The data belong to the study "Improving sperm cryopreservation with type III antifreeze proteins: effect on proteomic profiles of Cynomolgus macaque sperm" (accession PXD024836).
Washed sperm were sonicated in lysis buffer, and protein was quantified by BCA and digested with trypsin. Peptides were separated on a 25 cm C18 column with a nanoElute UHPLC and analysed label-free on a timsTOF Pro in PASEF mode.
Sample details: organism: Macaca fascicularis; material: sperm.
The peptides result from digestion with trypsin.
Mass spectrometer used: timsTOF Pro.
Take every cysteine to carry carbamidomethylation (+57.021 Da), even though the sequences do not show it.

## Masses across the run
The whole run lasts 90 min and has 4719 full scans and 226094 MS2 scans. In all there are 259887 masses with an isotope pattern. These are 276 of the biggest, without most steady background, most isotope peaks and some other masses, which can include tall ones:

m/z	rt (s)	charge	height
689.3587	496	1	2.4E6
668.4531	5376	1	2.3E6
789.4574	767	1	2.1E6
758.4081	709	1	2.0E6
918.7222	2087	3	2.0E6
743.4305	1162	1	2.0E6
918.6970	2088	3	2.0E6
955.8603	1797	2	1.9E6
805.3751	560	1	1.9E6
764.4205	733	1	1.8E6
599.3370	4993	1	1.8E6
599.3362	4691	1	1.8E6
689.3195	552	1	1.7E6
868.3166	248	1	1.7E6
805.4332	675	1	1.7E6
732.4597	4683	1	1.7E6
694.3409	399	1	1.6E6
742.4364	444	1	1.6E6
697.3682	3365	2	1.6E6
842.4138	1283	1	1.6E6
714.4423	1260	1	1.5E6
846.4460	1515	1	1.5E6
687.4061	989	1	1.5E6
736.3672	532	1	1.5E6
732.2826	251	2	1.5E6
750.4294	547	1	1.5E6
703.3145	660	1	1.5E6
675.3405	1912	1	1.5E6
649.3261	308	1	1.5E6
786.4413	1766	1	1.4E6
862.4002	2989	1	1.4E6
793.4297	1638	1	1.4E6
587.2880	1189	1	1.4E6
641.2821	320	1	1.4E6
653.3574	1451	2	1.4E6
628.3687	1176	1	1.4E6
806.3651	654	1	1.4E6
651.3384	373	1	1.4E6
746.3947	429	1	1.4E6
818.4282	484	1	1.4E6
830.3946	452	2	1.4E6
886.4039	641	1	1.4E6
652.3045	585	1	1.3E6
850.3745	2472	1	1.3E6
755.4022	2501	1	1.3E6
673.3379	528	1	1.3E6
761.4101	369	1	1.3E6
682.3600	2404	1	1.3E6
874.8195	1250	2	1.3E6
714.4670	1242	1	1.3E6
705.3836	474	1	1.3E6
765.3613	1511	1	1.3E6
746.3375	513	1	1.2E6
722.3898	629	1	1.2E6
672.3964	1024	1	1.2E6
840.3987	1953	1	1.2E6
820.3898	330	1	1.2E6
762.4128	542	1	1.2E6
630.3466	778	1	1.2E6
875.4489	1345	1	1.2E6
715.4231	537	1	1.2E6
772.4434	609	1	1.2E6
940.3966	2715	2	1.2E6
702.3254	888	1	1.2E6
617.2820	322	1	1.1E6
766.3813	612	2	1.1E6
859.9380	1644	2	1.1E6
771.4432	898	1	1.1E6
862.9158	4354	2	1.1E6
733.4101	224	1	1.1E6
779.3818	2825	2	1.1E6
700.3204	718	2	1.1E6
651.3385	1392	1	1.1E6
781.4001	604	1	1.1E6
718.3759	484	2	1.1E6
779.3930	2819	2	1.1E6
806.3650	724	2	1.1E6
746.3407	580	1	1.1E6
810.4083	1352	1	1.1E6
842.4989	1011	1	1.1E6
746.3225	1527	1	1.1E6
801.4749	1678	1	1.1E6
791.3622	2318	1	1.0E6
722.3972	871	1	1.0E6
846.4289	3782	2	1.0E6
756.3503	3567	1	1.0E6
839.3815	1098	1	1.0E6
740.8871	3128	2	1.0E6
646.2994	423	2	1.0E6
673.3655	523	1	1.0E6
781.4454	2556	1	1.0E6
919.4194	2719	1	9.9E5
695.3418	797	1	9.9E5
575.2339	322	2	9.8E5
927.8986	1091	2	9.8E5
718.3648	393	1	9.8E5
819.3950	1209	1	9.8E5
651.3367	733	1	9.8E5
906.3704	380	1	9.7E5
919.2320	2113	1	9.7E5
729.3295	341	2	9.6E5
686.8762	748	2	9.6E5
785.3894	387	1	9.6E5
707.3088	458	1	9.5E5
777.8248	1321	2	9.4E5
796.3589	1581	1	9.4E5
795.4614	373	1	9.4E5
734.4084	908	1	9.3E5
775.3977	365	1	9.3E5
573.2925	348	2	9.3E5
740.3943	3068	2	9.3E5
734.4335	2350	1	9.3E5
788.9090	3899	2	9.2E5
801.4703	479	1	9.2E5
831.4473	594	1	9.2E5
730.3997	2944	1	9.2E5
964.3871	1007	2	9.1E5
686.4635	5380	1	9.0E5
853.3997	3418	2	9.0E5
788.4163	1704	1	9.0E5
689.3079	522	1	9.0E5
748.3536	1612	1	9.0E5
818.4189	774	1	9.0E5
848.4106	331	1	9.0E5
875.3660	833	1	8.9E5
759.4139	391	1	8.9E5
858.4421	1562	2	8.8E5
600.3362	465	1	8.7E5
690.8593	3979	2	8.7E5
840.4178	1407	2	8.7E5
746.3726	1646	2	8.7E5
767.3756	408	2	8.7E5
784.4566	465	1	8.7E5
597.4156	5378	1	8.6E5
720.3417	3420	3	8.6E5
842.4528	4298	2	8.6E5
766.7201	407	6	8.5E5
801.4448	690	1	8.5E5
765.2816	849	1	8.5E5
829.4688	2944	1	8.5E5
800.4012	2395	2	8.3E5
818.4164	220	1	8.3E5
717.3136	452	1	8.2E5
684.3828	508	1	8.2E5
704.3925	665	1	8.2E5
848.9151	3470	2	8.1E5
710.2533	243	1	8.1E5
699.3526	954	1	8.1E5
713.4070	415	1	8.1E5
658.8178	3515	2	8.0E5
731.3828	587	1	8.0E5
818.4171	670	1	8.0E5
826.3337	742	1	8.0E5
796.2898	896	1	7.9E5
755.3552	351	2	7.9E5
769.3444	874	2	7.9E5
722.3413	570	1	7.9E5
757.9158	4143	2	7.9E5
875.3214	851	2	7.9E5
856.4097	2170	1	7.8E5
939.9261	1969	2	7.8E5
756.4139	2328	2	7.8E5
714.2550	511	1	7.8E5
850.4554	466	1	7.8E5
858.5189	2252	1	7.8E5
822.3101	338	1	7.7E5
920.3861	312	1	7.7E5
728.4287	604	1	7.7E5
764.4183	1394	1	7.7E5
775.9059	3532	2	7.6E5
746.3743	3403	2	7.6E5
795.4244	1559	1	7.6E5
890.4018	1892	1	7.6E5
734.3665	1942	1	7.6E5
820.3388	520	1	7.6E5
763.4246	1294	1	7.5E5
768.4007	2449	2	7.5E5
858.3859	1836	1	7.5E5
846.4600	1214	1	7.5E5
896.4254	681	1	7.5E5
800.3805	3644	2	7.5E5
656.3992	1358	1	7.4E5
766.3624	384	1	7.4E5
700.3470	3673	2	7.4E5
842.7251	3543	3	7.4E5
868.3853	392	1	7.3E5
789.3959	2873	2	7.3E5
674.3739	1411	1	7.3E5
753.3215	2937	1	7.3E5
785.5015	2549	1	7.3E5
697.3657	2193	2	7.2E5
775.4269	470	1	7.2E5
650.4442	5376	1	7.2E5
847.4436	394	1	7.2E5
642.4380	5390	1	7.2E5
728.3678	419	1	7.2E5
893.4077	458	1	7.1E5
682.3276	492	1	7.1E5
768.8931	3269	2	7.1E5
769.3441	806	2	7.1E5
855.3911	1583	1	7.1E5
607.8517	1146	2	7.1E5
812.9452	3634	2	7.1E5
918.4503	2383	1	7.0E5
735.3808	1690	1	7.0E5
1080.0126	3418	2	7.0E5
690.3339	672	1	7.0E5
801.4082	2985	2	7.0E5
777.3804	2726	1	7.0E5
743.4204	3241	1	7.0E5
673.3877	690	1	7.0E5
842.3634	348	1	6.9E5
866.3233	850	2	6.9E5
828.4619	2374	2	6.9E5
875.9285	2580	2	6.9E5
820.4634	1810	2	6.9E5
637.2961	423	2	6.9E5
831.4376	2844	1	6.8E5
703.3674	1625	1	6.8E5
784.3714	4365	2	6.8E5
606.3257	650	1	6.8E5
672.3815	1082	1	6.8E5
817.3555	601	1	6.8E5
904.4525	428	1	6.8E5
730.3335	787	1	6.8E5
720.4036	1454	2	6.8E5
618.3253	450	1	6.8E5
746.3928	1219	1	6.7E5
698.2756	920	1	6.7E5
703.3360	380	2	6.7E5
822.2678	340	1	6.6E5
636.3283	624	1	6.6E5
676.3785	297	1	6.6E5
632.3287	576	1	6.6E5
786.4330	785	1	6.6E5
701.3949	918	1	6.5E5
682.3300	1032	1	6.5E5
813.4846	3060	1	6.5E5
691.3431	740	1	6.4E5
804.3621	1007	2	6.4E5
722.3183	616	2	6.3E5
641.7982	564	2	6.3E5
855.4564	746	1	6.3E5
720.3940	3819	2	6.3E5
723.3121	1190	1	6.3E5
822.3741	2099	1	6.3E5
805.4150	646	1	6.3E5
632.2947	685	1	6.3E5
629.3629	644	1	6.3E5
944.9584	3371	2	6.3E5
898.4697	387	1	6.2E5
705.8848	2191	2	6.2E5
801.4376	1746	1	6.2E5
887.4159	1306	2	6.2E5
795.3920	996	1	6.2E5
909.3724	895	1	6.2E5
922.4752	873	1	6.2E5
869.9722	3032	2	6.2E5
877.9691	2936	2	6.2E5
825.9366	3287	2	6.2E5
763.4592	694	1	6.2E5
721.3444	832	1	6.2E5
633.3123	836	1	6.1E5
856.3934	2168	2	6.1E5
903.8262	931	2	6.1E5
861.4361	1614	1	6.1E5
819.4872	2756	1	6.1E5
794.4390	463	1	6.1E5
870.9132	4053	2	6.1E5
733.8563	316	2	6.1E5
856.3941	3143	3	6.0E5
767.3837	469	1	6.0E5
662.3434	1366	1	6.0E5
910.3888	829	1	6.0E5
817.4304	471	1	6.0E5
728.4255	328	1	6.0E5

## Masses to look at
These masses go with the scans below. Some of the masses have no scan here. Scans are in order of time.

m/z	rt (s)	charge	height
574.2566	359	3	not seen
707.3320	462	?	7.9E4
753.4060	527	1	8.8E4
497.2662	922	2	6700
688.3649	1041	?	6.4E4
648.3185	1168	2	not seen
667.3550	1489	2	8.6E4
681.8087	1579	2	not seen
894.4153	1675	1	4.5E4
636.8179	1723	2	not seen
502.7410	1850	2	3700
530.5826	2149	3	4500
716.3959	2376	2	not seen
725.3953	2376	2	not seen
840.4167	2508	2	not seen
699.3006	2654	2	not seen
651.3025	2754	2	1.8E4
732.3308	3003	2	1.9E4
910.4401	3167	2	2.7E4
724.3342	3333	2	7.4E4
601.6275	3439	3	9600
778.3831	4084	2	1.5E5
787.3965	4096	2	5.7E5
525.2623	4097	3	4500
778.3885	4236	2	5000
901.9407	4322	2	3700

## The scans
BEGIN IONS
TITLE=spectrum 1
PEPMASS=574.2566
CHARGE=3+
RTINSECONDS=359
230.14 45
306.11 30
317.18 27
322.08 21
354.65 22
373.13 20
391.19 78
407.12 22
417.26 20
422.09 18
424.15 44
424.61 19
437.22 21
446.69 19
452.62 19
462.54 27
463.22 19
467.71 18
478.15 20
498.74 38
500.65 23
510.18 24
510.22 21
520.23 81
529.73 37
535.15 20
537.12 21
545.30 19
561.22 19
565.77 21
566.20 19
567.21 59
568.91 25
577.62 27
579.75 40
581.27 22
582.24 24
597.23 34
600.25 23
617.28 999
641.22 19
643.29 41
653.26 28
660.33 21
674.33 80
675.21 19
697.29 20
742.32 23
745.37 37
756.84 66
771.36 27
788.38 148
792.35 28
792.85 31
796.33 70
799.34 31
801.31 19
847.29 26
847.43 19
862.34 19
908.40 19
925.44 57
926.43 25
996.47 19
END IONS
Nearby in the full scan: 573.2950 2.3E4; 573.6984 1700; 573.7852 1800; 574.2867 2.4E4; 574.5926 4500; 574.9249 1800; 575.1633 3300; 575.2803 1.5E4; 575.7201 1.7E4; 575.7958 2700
Peaks accounted for:
| m/z | ion |
|---|---|
| 306.11 | b3-H2O |
| 354.65 | b6-NH3++ |
| 437.22 | b4 |
| 463.22 | y7++ |
| 498.74 | y8++ |
| 545.30 | y4 |
| 597.23 | b5 |
| 653.26 | b11++ |
| 674.33 | y5 |
| 756.84 | y12++ |
| 771.36 | y6-NH3 |
| 788.38 | y6 |
| 792.35 | y13++ |
| 792.85 | y13++ 13C |
| 796.33 | b7 |
| 908.40 | y7-NH3 |
| 925.44 | y7 |
| 996.47 | y8 |
First choice: HADLCQAHNEELQR
Confidence in the match: near certain

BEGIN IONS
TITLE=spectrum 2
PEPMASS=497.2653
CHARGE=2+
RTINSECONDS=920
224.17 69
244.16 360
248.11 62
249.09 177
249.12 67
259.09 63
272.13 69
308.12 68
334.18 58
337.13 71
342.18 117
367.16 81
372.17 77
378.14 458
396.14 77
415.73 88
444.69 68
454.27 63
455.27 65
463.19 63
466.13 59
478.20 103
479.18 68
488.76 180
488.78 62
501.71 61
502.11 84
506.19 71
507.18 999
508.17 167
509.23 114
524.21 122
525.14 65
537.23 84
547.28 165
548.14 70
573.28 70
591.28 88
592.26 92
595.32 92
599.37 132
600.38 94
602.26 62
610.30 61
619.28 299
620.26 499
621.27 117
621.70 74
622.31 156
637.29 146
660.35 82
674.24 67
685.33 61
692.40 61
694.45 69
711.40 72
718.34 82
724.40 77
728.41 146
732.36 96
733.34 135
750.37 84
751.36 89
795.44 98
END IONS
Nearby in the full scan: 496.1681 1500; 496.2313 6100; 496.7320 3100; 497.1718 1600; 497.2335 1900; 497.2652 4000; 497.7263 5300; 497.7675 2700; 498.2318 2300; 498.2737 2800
Peaks accounted for:
| m/z | ion |
|---|---|
| 244.16 | y2 |
| 248.11 | b2-H2O |
| 249.09 | b2-NH3 |
| 259.09 | internal EE |
| 367.16 | a3 |
| 372.17 | internal EEL |
| 378.14 | b3-NH3 |
| 488.76 | prec-NH3++ |
| 506.19 | b4-H2O |
| 507.18 | b4-NH3 |
| 509.23 | internal HEEL |
| 524.21 | b4 |
| 599.37 | y5 |
| 619.28 | b5-H2O |
| 620.26 | b5-NH3 |
| 637.29 | b5 |
| 711.40 | y6-NH3 |
| 728.41 | y6 |
| 732.36 | b6-H2O |
| 733.34 | b6-NH3 |
| 750.37 | b6 |
First choice: QHEELLPK
Confidence in the match: near certain

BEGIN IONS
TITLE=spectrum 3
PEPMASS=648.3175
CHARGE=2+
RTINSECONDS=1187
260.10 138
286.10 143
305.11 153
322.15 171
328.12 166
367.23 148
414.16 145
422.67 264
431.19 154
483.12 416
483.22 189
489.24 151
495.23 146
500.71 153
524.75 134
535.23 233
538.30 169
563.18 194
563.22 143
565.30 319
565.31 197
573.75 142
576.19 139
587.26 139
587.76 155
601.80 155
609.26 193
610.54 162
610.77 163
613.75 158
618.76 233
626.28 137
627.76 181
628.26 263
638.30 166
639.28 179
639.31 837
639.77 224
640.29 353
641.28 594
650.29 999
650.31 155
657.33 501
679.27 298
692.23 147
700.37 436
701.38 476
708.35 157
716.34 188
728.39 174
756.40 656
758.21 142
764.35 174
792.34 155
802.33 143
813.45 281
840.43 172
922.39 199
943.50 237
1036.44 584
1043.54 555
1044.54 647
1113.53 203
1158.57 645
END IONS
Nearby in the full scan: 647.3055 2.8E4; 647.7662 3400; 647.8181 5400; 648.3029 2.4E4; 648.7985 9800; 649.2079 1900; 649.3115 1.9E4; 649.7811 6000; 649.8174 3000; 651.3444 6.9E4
Peaks accounted for:
| m/z | ion |
|---|---|
| 639.31 | b6 |
| 657.33 | y5 |
| 756.40 | y6 |
| 1043.54 | y9 |
| 1044.54 | y9 13C |
| 1158.57 | y10 |
First choice: HDTSVVFTAYR
Confidence in the match: very likely

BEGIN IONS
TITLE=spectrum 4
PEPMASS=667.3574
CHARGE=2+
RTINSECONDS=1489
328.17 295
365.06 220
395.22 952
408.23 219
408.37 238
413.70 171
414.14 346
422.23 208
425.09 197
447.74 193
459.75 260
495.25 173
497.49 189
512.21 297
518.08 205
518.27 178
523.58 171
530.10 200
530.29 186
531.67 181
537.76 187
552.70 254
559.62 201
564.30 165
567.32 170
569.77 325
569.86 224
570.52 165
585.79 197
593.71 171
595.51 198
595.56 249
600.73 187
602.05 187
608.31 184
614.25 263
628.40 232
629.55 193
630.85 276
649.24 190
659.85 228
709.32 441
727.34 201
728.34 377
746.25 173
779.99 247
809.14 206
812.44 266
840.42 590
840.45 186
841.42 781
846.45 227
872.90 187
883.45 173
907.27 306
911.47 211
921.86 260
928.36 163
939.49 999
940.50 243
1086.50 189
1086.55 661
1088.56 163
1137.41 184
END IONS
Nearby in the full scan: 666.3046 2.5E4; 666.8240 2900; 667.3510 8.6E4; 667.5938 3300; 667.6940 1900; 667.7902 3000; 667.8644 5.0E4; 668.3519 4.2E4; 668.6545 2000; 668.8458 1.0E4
Peaks accounted for:
| m/z | ion |
|---|---|
| 328.17 | b3 |
| 395.22 | y3 |
| 585.79 | b11-NH3++ |
| 709.32 | b7-H2O |
| 727.34 | b7 |
| 840.42 | b8 |
| 939.49 | b9 |
| 1086.55 | b10 |
First choice: GNRPTNSIVFTK
Confidence in the match: likely

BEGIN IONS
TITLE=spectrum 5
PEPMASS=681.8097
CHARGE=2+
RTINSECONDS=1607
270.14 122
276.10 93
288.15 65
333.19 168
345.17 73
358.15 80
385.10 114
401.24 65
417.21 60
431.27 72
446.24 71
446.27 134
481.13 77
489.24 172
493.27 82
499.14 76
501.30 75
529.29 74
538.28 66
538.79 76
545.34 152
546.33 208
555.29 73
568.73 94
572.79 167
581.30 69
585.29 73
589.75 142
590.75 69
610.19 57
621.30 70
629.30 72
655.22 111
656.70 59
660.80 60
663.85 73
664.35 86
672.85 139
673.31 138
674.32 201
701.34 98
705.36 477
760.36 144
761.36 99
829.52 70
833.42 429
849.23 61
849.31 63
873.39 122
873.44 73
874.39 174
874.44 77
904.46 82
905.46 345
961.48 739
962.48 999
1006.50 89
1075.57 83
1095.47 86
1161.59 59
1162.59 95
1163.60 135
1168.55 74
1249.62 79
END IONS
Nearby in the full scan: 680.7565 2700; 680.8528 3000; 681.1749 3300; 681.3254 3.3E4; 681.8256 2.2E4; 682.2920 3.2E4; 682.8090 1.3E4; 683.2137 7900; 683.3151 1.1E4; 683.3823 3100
Peaks accounted for:
| m/z | ion |
|---|---|
| 358.15 | b3 |
| 489.24 | y5 |
| 701.34 | b6 |
| 760.36 | y8 |
| 873.39 | b8 |
| 873.44 | y9 |
| 874.39 | b8 13C |
| 874.44 | y9 13C |
First choice: HGYMIVGDPMGGK picked at isotope +1
Confidence in the match: likely

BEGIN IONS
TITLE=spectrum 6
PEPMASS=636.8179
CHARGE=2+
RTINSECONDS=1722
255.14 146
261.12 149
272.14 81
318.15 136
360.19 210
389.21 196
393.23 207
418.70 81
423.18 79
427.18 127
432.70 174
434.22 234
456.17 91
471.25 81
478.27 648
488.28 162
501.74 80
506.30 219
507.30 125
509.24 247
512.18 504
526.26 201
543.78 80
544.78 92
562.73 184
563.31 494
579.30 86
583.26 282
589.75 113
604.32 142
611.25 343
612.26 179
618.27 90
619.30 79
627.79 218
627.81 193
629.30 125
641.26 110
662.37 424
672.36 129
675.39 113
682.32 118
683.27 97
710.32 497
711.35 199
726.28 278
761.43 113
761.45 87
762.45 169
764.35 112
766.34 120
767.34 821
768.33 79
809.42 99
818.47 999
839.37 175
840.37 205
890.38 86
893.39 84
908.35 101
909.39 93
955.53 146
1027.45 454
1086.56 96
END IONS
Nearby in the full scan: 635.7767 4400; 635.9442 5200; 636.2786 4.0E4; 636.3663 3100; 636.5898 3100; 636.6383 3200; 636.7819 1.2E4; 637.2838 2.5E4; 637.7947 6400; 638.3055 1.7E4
Peaks accounted for:
| m/z | ion |
|---|---|
| 360.19 | internal PYV |
| 432.70 | b9++ |
| 478.27 | y9++ |
| 506.30 | y4 |
| 512.18 | b5 |
| 543.78 | y10++ |
| 563.31 | y5 |
| 579.30 | y11++ |
| 583.26 | a6 |
| 611.25 | b6 |
| 627.81 | prec-H2O++ |
| 662.37 | y6 |
| 682.32 | a7 |
| 710.32 | b7 |
| 761.45 | y7 |
| 767.34 | b8 |
| 818.47 | y8 |
| 955.53 | y9 |
| 1027.45 | b10 |
| 1086.56 | y10 |
First choice: DAMHGVVGPYVK
Confidence in the match: near certain

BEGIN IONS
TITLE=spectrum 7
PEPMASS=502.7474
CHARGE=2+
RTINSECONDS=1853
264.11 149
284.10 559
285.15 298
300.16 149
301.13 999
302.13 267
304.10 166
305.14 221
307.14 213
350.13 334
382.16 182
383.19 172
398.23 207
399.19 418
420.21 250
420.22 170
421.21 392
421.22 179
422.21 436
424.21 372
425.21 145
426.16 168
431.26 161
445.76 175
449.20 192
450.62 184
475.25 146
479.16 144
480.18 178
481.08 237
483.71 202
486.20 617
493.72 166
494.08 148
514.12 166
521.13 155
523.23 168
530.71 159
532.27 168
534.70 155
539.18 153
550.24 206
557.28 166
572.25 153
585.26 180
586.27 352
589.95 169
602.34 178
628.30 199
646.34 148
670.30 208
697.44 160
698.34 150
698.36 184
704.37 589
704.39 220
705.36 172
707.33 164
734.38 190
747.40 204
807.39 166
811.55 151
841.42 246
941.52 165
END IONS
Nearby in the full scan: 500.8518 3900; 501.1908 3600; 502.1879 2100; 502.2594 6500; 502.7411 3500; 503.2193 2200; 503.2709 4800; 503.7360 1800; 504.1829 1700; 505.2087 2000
Peaks accounted for:
| m/z | ion |
|---|---|
| 285.15 | internal GQV |
| 301.13 | b2 |
| 307.14 | y2 |
| 420.22 | y3 |
| 421.22 | y7++ |
| 486.20 | b4 |
| 557.28 | a5 |
| 585.26 | b5 |
| 698.36 | b6 |
| 704.37 | y6 |
| 841.42 | y7 |
First choice: YHGQVLCK
Confidence in the match: very likely

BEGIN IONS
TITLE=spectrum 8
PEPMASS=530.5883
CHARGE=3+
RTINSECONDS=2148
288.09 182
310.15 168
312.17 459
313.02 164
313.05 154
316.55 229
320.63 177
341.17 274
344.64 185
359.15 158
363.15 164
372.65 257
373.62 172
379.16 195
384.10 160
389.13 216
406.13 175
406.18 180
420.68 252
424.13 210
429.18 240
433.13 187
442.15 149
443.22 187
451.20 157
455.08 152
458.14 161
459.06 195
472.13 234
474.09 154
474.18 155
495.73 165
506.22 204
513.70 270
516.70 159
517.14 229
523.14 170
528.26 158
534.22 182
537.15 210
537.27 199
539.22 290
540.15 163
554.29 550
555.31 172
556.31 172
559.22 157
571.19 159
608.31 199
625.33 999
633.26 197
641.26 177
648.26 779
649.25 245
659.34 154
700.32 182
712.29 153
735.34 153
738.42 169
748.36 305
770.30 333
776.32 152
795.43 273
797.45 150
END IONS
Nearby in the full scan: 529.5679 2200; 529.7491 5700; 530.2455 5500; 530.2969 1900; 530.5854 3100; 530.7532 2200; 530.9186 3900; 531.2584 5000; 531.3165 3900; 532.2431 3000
Peaks accounted for:
| m/z | ion |
|---|---|
| 312.17 | y2 |
| 379.16 | internal TYN |
| 506.22 | a5 |
| 534.22 | b5 |
| 537.27 | y4-NH3 |
| 554.29 | y4 |
| 608.31 | y5-NH3 |
| 625.33 | y5 |
| 648.26 | b6 |
| 738.42 | y6 |
| 795.43 | y7 |
First choice: AT(-h2o)DTYNFGIALEHR
Confidence in the match: long shot
Runners-up: ATDT(-h2o)YNFGIALEHR (long shot); ATD(-h2o)TYNFGIALEHR (long shot)

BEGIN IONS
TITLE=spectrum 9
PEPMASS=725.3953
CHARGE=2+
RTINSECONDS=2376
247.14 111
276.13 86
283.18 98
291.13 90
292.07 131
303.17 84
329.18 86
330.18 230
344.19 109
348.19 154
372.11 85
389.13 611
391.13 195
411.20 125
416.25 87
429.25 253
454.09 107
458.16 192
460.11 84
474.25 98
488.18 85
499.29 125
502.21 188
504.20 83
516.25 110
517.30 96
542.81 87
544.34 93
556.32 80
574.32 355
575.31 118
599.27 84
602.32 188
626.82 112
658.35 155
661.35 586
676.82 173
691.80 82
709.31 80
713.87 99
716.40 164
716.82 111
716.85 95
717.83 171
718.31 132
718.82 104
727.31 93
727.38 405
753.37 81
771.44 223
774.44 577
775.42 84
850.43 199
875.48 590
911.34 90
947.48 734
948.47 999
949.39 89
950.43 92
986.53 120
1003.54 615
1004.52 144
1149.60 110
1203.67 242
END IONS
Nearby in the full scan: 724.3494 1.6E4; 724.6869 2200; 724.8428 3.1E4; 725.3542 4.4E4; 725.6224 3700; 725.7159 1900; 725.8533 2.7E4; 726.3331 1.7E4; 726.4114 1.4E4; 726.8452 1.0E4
Peaks accounted for:
| m/z | ion |
|---|---|
| 247.14 | b2 |
| 330.18 | b3-H2O |
| 348.19 | b3 |
| 416.25 | y4 |
| 429.25 | b4-H2O |
| 499.29 | y5-H2O |
| 517.30 | y5 |
| 542.81 | y11-H2O++ |
| 556.32 | y6-H2O |
| 574.32 | y6 |
| 575.31 | b5 |
| 602.32 | y12++ |
| 658.35 | b6-H2O |
| 661.35 | y7 |
| 716.40 | prec-H2O++ |
| 771.44 | b7-H2O |
| 774.44 | y8 |
| 875.48 | y9 |
| 986.53 | y10-NH3 |
| 1003.54 | y10 |
| 1203.67 | y12 |
First choice: FVTVQTISGTGALR
Confidence in the match: near certain

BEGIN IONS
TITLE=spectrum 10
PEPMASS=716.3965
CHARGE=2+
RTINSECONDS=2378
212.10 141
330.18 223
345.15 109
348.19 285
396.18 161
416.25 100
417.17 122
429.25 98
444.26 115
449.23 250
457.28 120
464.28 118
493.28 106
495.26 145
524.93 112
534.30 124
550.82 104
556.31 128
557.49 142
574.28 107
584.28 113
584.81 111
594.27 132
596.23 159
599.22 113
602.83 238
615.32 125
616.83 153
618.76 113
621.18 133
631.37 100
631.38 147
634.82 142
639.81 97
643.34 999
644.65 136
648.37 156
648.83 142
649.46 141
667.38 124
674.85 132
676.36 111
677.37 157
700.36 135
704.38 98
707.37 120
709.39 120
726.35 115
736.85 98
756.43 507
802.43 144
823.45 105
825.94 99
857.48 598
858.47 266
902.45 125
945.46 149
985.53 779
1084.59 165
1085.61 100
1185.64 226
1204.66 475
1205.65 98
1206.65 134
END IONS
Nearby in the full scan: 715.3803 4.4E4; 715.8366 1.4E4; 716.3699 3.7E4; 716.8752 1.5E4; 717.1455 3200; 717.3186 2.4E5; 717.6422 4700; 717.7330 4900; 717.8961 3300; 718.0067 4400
Compared with scan 9, the neutral mass is about 18.00 Da lighter. Shared peaks include that scan's b3 and y4. Moved by the same mass: that scan's y6 to 556.31, y7 to 643.34, y8 to 756.43, y9 to 857.48, y10 to 985.53.
Peaks accounted for:
| m/z | ion |
|---|---|
| 212.10 | internal T(-h2o)GA |
| 330.18 | b3-H2O |
| 348.19 | b3 |
| 416.25 | y4 |
| 429.25 | y9++ |
| 493.28 | y10++ |
| 534.30 | y11-NH3++ |
| 556.31 | y6 |
| 584.81 | y12-NH3++ |
| 643.34 | y7 |
| 676.36 | b6 |
| 756.43 | y8 |
| 857.48 | y9 |
| 858.47 | b8-H2O |
| 985.53 | y10 |
| 1084.59 | y11 |
| 1185.64 | y12 |
First choice: FVTVQTISGT(-h2o)GALR
Confidence in the match: very likely

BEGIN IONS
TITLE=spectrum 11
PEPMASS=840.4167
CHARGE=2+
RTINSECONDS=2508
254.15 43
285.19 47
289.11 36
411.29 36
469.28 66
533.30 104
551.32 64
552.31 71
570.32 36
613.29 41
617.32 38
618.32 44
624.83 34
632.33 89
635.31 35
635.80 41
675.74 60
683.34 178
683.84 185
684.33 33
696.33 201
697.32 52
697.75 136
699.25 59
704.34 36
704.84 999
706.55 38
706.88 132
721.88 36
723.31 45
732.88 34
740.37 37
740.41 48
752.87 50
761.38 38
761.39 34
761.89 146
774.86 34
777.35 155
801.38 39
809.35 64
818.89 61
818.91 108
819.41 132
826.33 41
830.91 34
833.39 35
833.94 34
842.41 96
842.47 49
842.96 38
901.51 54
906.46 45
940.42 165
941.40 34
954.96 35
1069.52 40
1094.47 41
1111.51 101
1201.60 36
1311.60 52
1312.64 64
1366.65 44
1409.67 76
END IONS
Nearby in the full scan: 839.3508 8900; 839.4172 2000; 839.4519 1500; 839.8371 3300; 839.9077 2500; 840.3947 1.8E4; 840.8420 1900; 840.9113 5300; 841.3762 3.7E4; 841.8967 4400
Peaks accounted for:
| m/z | ion |
|---|---|
| 254.15 | b3-H2O |
| 469.28 | internal PSIK(carb) |
| 551.32 | b6-H2O |
| 617.32 | y6 |
| 632.33 | internal PSIK(carb)Y |
| 696.33 | y12-NH3++ |
| 704.84 | y12++ |
| 752.87 | y13-NH3++ |
| 761.39 | y13++ |
| 777.35 | y7 |
| 940.42 | y8 |
| 1094.47 | y9-NH3 |
| 1111.51 | y9 |
| 1311.60 | y11 |
First choice: ASIPSIK(carb)YCLDNGAK
Confidence in the match: long shot
Runners-up: ASLPSIK(carb)YCLDNGAK (long shot)

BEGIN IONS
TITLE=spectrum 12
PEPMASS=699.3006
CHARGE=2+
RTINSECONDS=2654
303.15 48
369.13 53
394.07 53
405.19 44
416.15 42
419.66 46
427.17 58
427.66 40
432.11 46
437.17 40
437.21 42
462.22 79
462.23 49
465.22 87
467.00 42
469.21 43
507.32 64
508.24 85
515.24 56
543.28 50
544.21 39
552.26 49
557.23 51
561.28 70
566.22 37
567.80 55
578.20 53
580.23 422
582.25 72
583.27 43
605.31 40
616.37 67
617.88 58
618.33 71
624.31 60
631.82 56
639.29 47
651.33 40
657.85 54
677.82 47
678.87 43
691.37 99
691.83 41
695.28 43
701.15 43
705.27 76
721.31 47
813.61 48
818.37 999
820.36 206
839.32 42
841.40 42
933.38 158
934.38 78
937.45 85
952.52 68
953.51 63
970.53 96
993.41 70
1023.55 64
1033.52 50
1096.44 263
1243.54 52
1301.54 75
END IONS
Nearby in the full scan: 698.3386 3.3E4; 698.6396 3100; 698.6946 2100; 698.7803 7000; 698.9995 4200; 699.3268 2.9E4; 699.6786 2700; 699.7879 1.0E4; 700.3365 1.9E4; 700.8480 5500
Peaks accounted for:
| m/z | ion |
|---|---|
| 405.19 | y3 |
| 437.21 | a4 |
| 462.22 | y4 |
| 465.22 | b4 |
| 543.28 | y5-H2O |
| 561.28 | y5 |
| 580.23 | b5 |
| 721.31 | y6 |
| 818.37 | y7 |
| 933.38 | y8 |
| 993.41 | b9 |
| 1096.44 | y9 |
| 1243.54 | y10 |
First choice: PGFYDPCVGEEK
Confidence in the match: near certain

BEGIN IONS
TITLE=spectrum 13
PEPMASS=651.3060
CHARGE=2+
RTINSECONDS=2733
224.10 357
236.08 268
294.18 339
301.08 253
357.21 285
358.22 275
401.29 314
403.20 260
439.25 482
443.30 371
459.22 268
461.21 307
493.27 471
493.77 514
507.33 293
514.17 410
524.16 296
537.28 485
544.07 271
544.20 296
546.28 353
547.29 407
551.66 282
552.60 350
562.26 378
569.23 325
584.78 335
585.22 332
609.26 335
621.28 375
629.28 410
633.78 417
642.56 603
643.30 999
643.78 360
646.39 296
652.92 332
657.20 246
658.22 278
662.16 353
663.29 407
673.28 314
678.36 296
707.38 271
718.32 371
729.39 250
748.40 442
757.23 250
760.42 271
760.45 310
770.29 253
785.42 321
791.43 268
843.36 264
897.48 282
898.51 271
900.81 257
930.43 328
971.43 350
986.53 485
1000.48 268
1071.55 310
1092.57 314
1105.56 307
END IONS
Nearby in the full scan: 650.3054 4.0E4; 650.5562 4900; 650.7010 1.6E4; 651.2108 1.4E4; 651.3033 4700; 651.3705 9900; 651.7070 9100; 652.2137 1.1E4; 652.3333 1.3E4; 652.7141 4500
Peaks accounted for:
| m/z | ion |
|---|---|
| 401.29 | y3 |
| 584.78 | y10-H2O++ |
| 657.20 | b6 |
| 760.45 | y6 |
| 770.29 | b7 |
| 897.48 | y7 |
| 1071.55 | y9 |
First choice: DDSSHDLMLLR
Confidence in the match: likely

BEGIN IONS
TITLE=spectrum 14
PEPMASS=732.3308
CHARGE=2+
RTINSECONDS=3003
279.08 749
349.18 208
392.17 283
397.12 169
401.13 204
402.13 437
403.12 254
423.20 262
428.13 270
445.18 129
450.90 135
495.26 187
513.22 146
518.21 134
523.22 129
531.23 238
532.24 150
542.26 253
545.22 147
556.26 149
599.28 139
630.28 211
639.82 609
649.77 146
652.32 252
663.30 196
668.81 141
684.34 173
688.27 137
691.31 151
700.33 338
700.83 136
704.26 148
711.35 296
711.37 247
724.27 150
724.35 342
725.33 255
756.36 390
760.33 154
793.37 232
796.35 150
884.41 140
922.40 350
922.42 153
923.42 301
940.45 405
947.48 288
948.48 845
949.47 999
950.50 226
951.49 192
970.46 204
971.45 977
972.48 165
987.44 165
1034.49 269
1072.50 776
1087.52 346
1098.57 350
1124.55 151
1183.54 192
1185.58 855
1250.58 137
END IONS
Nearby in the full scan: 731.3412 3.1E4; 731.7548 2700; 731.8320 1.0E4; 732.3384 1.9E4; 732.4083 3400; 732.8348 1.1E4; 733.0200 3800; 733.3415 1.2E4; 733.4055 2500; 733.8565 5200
Peaks accounted for:
| m/z | ion |
|---|---|
| 279.08 | b2 |
| 392.17 | b3 |
| 542.26 | y4 |
| 630.28 | b11++ |
| 700.33 | prec-CH4SO++ |
| 756.36 | y6 |
| 884.41 | y7 |
| 922.40 | b8 |
| 971.45 | y8 |
| 1072.50 | y9 |
| 1185.58 | y10 |
First choice: MM(ox)ITSQDVLHSW
Confidence in the match: toss-up
Runners-up: M(ox)MITSQDVLHSW (toss-up)

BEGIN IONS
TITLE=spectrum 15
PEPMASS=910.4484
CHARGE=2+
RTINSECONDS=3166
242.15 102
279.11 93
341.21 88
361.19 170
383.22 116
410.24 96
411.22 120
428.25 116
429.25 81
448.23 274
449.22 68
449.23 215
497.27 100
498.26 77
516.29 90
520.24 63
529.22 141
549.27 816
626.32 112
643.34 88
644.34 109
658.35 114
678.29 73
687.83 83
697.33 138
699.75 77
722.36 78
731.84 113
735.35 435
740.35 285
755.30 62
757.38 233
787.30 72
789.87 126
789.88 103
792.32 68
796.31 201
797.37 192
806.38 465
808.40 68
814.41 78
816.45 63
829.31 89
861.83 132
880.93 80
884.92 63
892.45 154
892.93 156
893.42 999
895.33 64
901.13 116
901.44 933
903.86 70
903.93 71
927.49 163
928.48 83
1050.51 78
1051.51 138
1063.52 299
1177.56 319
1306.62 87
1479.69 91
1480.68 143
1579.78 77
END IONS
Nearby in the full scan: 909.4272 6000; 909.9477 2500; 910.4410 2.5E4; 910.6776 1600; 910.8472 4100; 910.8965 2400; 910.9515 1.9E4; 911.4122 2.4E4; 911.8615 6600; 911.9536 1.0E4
Peaks accounted for:
| m/z | ion |
|---|---|
| 242.15 | b2 |
| 341.21 | b3 |
| 361.19 | y2 |
| 410.24 | b4-H2O |
| 411.22 | b4-NH3 |
| 428.25 | b4 |
| 448.23 | y3 |
| 497.27 | b5-H2O |
| 498.26 | b5-NH3 |
| 549.27 | y4 |
| 626.32 | b6-NH3 |
| 643.34 | b6 |
| 687.83 | y12-H2O++ |
| 731.84 | y13-NH3++ |
| 735.35 | y5 |
| 740.35 | y13++ |
| 757.38 | b7 |
| 789.88 | y14++ |
| 797.37 | b8-NH3 |
| 806.38 | y6 |
| 814.41 | b8 |
| 893.42 | y7 |
| 901.44 | prec-H2O++ |
| 927.49 | b9 |
| 1063.52 | y9 |
| 1177.56 | y10 |
| 1479.69 | y13 |
First choice: QIVSSQNGLSAWTSWR
Confidence in the match: near certain

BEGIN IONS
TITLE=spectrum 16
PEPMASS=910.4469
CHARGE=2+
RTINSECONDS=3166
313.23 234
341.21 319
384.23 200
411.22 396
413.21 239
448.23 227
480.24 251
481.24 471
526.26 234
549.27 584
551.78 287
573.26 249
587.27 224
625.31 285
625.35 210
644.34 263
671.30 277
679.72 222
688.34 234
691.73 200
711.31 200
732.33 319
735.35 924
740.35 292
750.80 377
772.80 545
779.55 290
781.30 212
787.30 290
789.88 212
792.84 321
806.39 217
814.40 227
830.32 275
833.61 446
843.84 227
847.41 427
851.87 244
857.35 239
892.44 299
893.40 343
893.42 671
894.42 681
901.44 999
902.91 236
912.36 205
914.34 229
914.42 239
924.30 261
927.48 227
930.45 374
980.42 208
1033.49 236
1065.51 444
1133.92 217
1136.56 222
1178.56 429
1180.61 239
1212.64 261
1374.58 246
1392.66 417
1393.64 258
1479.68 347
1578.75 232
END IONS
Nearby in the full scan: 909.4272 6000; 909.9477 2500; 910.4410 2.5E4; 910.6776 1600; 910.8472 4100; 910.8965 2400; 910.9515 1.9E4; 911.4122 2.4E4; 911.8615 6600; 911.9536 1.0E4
Same precursor as scan 15 and at about the same time. Recurring here: that scan's y3, y4, y5, y6, y7, y13, y13++ and y14++.
Peaks accounted for:
| m/z | ion |
|---|---|
| 411.22 | b4-NH3 |
| 413.21 | internal QNGL |
| 448.23 | y3 |
| 549.27 | y4 |
| 735.35 | y5 |
| 740.35 | y13++ |
| 789.88 | y14++ |
| 806.39 | y6 |
| 814.40 | b8 |
| 893.42 | y7 |
| 894.42 | y7 13C |
| 901.44 | prec-H2O++ |
| 927.48 | b9 |
| 1392.66 | y12 |
| 1479.68 | y13 |
| 1578.75 | y14 |
First choice: QIVSSQNGLSAWTSWR
Confidence in the match: near certain

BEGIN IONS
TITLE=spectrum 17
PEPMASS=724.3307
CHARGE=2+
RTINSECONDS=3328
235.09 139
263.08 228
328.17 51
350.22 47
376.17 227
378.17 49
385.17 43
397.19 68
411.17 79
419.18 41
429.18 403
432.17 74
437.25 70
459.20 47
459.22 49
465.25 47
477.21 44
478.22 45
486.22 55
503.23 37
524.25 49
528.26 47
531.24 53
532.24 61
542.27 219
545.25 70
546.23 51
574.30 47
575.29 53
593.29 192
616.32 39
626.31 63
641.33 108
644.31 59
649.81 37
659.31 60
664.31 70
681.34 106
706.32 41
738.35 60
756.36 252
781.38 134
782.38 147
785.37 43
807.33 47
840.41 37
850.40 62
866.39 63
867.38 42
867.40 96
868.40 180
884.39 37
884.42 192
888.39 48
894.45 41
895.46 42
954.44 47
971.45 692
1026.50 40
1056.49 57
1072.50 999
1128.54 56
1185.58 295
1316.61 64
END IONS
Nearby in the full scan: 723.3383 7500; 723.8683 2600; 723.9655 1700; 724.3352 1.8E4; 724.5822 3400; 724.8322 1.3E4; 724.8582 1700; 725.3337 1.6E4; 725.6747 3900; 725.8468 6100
Peaks accounted for:
| m/z | ion |
|---|---|
| 235.09 | a2 |
| 263.08 | b2 |
| 350.22 | internal VLH |
| 376.17 | b3 |
| 411.17 | y3-H2O |
| 429.18 | y3 |
| 432.17 | internal TSQD |
| 437.25 | internal VLHS |
| 459.20 | b4-H2O |
| 477.21 | b4 |
| 542.27 | y4 |
| 546.23 | b5-H2O |
| 593.29 | y10++ |
| 641.33 | y5 |
| 649.81 | y11-H2O++ |
| 738.35 | y6-H2O |
| 756.36 | y6 |
| 807.33 | b7 |
| 884.42 | y7 |
| 888.39 | b8-H2O |
| 971.45 | y8 |
| 1072.50 | y9 |
| 1185.58 | y10 |
| 1316.61 | y11 |
First choice: MMITSQDVLHSW
Confidence in the match: near certain

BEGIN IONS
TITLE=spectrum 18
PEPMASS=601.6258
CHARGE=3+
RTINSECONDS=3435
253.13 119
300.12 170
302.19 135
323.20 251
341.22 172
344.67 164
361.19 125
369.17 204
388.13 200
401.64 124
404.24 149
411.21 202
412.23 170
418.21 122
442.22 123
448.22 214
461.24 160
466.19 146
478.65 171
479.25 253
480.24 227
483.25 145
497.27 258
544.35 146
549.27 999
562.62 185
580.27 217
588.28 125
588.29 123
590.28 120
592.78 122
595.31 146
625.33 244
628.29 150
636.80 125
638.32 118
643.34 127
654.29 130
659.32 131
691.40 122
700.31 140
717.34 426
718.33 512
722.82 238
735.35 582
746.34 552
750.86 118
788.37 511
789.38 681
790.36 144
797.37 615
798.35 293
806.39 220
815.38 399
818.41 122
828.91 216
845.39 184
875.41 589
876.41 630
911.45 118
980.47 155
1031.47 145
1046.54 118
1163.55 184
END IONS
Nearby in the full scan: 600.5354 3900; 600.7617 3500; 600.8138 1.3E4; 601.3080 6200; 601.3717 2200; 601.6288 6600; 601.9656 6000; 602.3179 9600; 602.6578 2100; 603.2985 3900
Compared with scan 16, this peptide measures about 17.02 Da lighter. Recurring here: scan 16's y3, y4, y5 and y6. Shifted by that mass: that scan's b8 to 797.37.
Peaks accounted for:
| m/z | ion |
|---|---|
| 361.19 | y2 |
| 411.21 | b4 |
| 448.22 | y3 |
| 480.24 | b5-H2O |
| 549.27 | y4 |
| 717.34 | y5-H2O |
| 718.33 | y5-NH3 |
| 735.35 | y5 |
| 788.37 | y6-H2O |
| 797.37 | b8 |
| 806.39 | y6 |
| 875.41 | y7-H2O |
| 876.41 | y7-H2O 13C |
| 980.47 | b10-NH3 |
First choice: (pyro)-QIVSSQNGLSAWTSWR
Confidence in the match: very likely

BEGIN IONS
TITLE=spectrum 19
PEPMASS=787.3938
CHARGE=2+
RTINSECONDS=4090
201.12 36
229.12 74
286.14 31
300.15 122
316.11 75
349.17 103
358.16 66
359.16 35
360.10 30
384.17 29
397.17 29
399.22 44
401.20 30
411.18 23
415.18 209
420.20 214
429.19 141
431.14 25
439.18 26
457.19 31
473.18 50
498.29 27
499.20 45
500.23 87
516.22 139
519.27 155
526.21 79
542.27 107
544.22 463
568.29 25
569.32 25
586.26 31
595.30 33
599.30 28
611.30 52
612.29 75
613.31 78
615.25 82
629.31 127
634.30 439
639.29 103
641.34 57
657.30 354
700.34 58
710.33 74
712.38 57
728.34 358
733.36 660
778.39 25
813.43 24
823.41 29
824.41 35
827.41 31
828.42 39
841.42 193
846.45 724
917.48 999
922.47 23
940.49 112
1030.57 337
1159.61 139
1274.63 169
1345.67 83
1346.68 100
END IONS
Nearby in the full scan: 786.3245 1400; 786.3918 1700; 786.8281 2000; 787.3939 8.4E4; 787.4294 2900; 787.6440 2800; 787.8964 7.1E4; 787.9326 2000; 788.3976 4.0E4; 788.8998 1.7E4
Peaks accounted for:
| m/z | ion |
|---|---|
| 201.12 | a2 |
| 229.12 | b2 |
| 286.14 | internal DVA |
| 300.15 | b3 |
| 316.11 | internal ADE |
| 349.17 | y3 |
| 358.16 | internal DEL |
| 397.17 | b4-H2O |
| 399.22 | internal ALVD |
| 415.18 | b4 |
| 420.20 | y4 |
| 429.19 | internal LADE |
| 516.22 | a5 |
| 519.27 | y5 |
| 526.21 | b5-H2O |
| 544.22 | b5 |
| 629.31 | y12-NH3++ |
| 634.30 | y6 |
| 639.29 | b6-H2O |
| 657.30 | b6 |
| 700.34 | a7 |
| 710.33 | b7-H2O |
| 728.34 | b7 |
| 733.36 | y7 |
| 778.39 | prec-H2O++ |
| 813.43 | a8 |
| 823.41 | b8-H2O |
| 841.42 | b8 |
| 846.45 | y8 |
| 917.48 | y9 |
| 922.47 | b9-H2O |
| 940.49 | b9 |
| 1030.57 | y10 |
| 1159.61 | y11 |
| 1274.63 | y12 |
| 1345.67 | y13 |
| 1346.68 | y13 13C |
First choice: DLADELALVDVASDK
Confidence in the match: near certain

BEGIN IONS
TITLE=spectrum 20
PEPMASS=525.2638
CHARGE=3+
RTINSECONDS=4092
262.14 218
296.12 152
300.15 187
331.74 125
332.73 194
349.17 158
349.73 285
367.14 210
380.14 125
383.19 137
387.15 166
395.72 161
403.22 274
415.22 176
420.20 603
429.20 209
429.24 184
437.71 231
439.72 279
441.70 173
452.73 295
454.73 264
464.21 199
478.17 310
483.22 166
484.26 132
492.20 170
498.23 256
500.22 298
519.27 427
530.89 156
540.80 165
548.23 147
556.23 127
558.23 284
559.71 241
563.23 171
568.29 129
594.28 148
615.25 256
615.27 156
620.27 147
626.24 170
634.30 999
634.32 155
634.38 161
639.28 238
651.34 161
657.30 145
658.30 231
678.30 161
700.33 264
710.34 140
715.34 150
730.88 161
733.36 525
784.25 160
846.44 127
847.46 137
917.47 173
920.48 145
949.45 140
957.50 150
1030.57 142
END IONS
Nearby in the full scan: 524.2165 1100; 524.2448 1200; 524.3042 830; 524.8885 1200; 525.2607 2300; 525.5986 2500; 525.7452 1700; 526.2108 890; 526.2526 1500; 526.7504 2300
The same neutral mass as scan 19, at another charge and at about the same time. Recurring here: that scan's y3, y4, y5, y6, y7, y8, y9 and y10.
Peaks accounted for:
| m/z | ion |
|---|---|
| 262.14 | y2 |
| 300.15 | b3 |
| 349.17 | y3 |
| 415.22 | y8-NH3++ |
| 420.20 | y4 |
| 429.20 | internal LADE |
| 519.27 | y5 |
| 634.30 | y6 |
| 639.28 | b6-H2O |
| 657.30 | b6 |
| 710.34 | b7-H2O |
| 715.34 | y7-H2O |
| 733.36 | y7 |
| 846.44 | y8 |
| 917.47 | y9 |
| 1030.57 | y10 |
First choice: DLADELALVDVASDK
Confidence in the match: near certain

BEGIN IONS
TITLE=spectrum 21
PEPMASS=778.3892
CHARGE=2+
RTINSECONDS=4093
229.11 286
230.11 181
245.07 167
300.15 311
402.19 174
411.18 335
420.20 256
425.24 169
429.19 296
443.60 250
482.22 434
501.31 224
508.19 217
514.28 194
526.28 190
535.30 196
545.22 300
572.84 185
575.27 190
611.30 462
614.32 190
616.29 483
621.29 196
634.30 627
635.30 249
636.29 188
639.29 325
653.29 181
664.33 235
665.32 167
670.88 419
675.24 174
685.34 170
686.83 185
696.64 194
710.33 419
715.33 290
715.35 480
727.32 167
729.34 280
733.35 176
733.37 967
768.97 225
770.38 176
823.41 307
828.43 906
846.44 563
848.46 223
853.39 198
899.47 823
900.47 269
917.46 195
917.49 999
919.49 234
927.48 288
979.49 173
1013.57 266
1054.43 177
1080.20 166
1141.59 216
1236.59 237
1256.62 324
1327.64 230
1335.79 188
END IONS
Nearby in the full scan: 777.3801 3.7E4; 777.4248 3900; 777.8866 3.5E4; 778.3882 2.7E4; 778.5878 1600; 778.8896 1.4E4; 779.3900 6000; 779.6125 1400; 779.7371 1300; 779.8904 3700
Against scan 20, this peptide measures about 18.01 Da lighter. Shared peaks include scan 20's b3, y4, y6, y7, y8 and y9. Shifted by that mass: that scan's b6 to 639.29.
Peaks accounted for:
| m/z | ion |
|---|---|
| 229.11 | b2 |
| 300.15 | b3 |
| 402.19 | y4-H2O |
| 411.18 | internal LADE(-h2o) |
| 420.20 | y4 |
| 508.19 | b5-H2O |
| 611.30 | a6 |
| 616.29 | y6-H2O |
| 621.29 | b6-H2O |
| 634.30 | y6 |
| 639.29 | b6 |
| 664.33 | y13++ |
| 710.33 | b7 |
| 715.35 | y7-H2O |
| 733.37 | y7 |
| 823.41 | b8 |
| 828.43 | y8-H2O |
| 846.44 | y8 |
| 899.47 | y9-H2O |
| 900.47 | y9-NH3 |
| 917.49 | y9 |
| 1141.59 | y11 |
| 1256.62 | y12 |
| 1327.64 | y13 |
First choice: DLADE(-h2o)LALVDVASDK
Confidence in the match: toss-up
Runners-up: DLAD(-h2o)ELALVDVASDK (long shot)

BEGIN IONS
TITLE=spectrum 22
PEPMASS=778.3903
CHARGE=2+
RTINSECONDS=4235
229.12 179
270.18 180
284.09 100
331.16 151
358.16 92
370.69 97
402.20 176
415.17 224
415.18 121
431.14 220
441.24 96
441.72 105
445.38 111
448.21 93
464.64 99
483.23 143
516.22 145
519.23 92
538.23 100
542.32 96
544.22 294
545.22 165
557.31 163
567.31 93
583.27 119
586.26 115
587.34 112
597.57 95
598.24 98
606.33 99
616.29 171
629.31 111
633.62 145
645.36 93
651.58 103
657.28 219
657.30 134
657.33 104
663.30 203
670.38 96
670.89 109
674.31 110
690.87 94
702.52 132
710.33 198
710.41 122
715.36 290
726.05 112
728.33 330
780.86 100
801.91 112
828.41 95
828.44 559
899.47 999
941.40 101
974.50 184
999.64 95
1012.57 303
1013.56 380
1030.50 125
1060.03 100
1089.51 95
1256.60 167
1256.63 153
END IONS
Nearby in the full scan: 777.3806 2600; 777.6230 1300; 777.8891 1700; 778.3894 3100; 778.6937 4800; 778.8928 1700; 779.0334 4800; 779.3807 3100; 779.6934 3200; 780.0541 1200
Peaks accounted for:
| m/z | ion |
|---|---|
| 229.12 | b2 |
| 331.16 | y3 |
| 402.20 | y4 |
| 415.18 | b4 |
| 441.24 | y9-H2O++ |
| 441.72 | y9-NH3++ |
| 544.22 | b5 |
| 616.29 | y6 |
| 629.31 | a6 |
| 657.30 | b6 |
| 710.33 | b7-H2O |
| 715.36 | y7 |
| 728.33 | b7 |
| 828.44 | y8 |
| 899.47 | y9 |
| 1012.57 | y10 |
| 1256.63 | y12 |
First choice: DLADELALVDVAS(-h2o)DK
Confidence in the match: toss-up
Runners-up: DLADELALVDVASD(-h2o)K (toss-up)

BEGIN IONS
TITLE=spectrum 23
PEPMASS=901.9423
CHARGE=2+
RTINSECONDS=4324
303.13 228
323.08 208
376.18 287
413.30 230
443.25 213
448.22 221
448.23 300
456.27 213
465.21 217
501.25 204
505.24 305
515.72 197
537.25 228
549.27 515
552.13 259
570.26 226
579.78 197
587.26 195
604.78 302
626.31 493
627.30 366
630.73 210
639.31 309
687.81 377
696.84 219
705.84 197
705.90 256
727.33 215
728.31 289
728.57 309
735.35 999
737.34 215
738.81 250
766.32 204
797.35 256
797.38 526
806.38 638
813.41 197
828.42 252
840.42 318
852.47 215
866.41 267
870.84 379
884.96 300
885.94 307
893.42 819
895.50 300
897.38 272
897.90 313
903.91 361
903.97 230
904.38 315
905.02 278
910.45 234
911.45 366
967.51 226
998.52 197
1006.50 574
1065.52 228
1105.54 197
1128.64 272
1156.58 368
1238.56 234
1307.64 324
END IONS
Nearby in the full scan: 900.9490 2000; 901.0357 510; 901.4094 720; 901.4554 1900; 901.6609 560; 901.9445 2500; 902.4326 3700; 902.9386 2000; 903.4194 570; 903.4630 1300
Same neutral mass as scan 18, at another charge, but 15 min later. The peaks in common include that scan's b8, y3, y4, y5 and y6.
Peaks accounted for:
| m/z | ion |
|---|---|
| 303.13 | internal SSQ |
| 448.23 | y3 |
| 549.27 | y4 |
| 626.31 | b6 |
| 696.84 | y12++ |
| 735.35 | y5 |
| 797.38 | b8 |
| 806.38 | y6 |
| 893.42 | y7 |
| 910.45 | b9 |
| 1006.50 | y8 |
First choice: (pyro)-QIVSSQNGLSAWTSWR
Confidence in the match: very likely

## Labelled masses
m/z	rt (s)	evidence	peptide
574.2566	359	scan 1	HADLCQAHNEELQR
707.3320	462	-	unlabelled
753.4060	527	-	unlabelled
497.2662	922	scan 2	QHEELLPK
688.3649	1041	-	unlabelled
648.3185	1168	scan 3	HDTSVVFTAYR
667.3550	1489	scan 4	GNRPTNSIVFTK (uncertain)
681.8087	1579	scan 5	HGYMIVGDPMGGK picked at isotope +1 (uncertain)
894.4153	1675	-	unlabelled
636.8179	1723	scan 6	DAMHGVVGPYVK
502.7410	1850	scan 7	YHGQVLCK
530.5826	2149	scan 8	AT(-h2o)DTYNFGIALEHR (only a guess)
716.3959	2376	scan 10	FVTVQTISGT(-h2o)GALR
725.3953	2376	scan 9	FVTVQTISGTGALR
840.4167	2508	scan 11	ASIPSIK(carb)YCLDNGAK (only a guess)
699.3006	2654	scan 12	PGFYDPCVGEEK
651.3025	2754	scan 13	DDSSHDLMLLR (uncertain)
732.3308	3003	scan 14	MM(ox)ITSQDVLHSW (site uncertain)
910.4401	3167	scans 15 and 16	QIVSSQNGLSAWTSWR
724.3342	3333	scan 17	MMITSQDVLHSW
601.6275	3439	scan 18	(pyro)-QIVSSQNGLSAWTSWR
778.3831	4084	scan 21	DLADE(-h2o)LALVDVASDK (site uncertain)
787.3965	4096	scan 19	DLADELALVDVASDK
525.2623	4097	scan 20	DLADELALVDVASDK
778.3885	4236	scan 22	DLADELALVDVAS(-h2o)DK (site uncertain)
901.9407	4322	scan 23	(pyro)-QIVSSQNGLSAWTSWR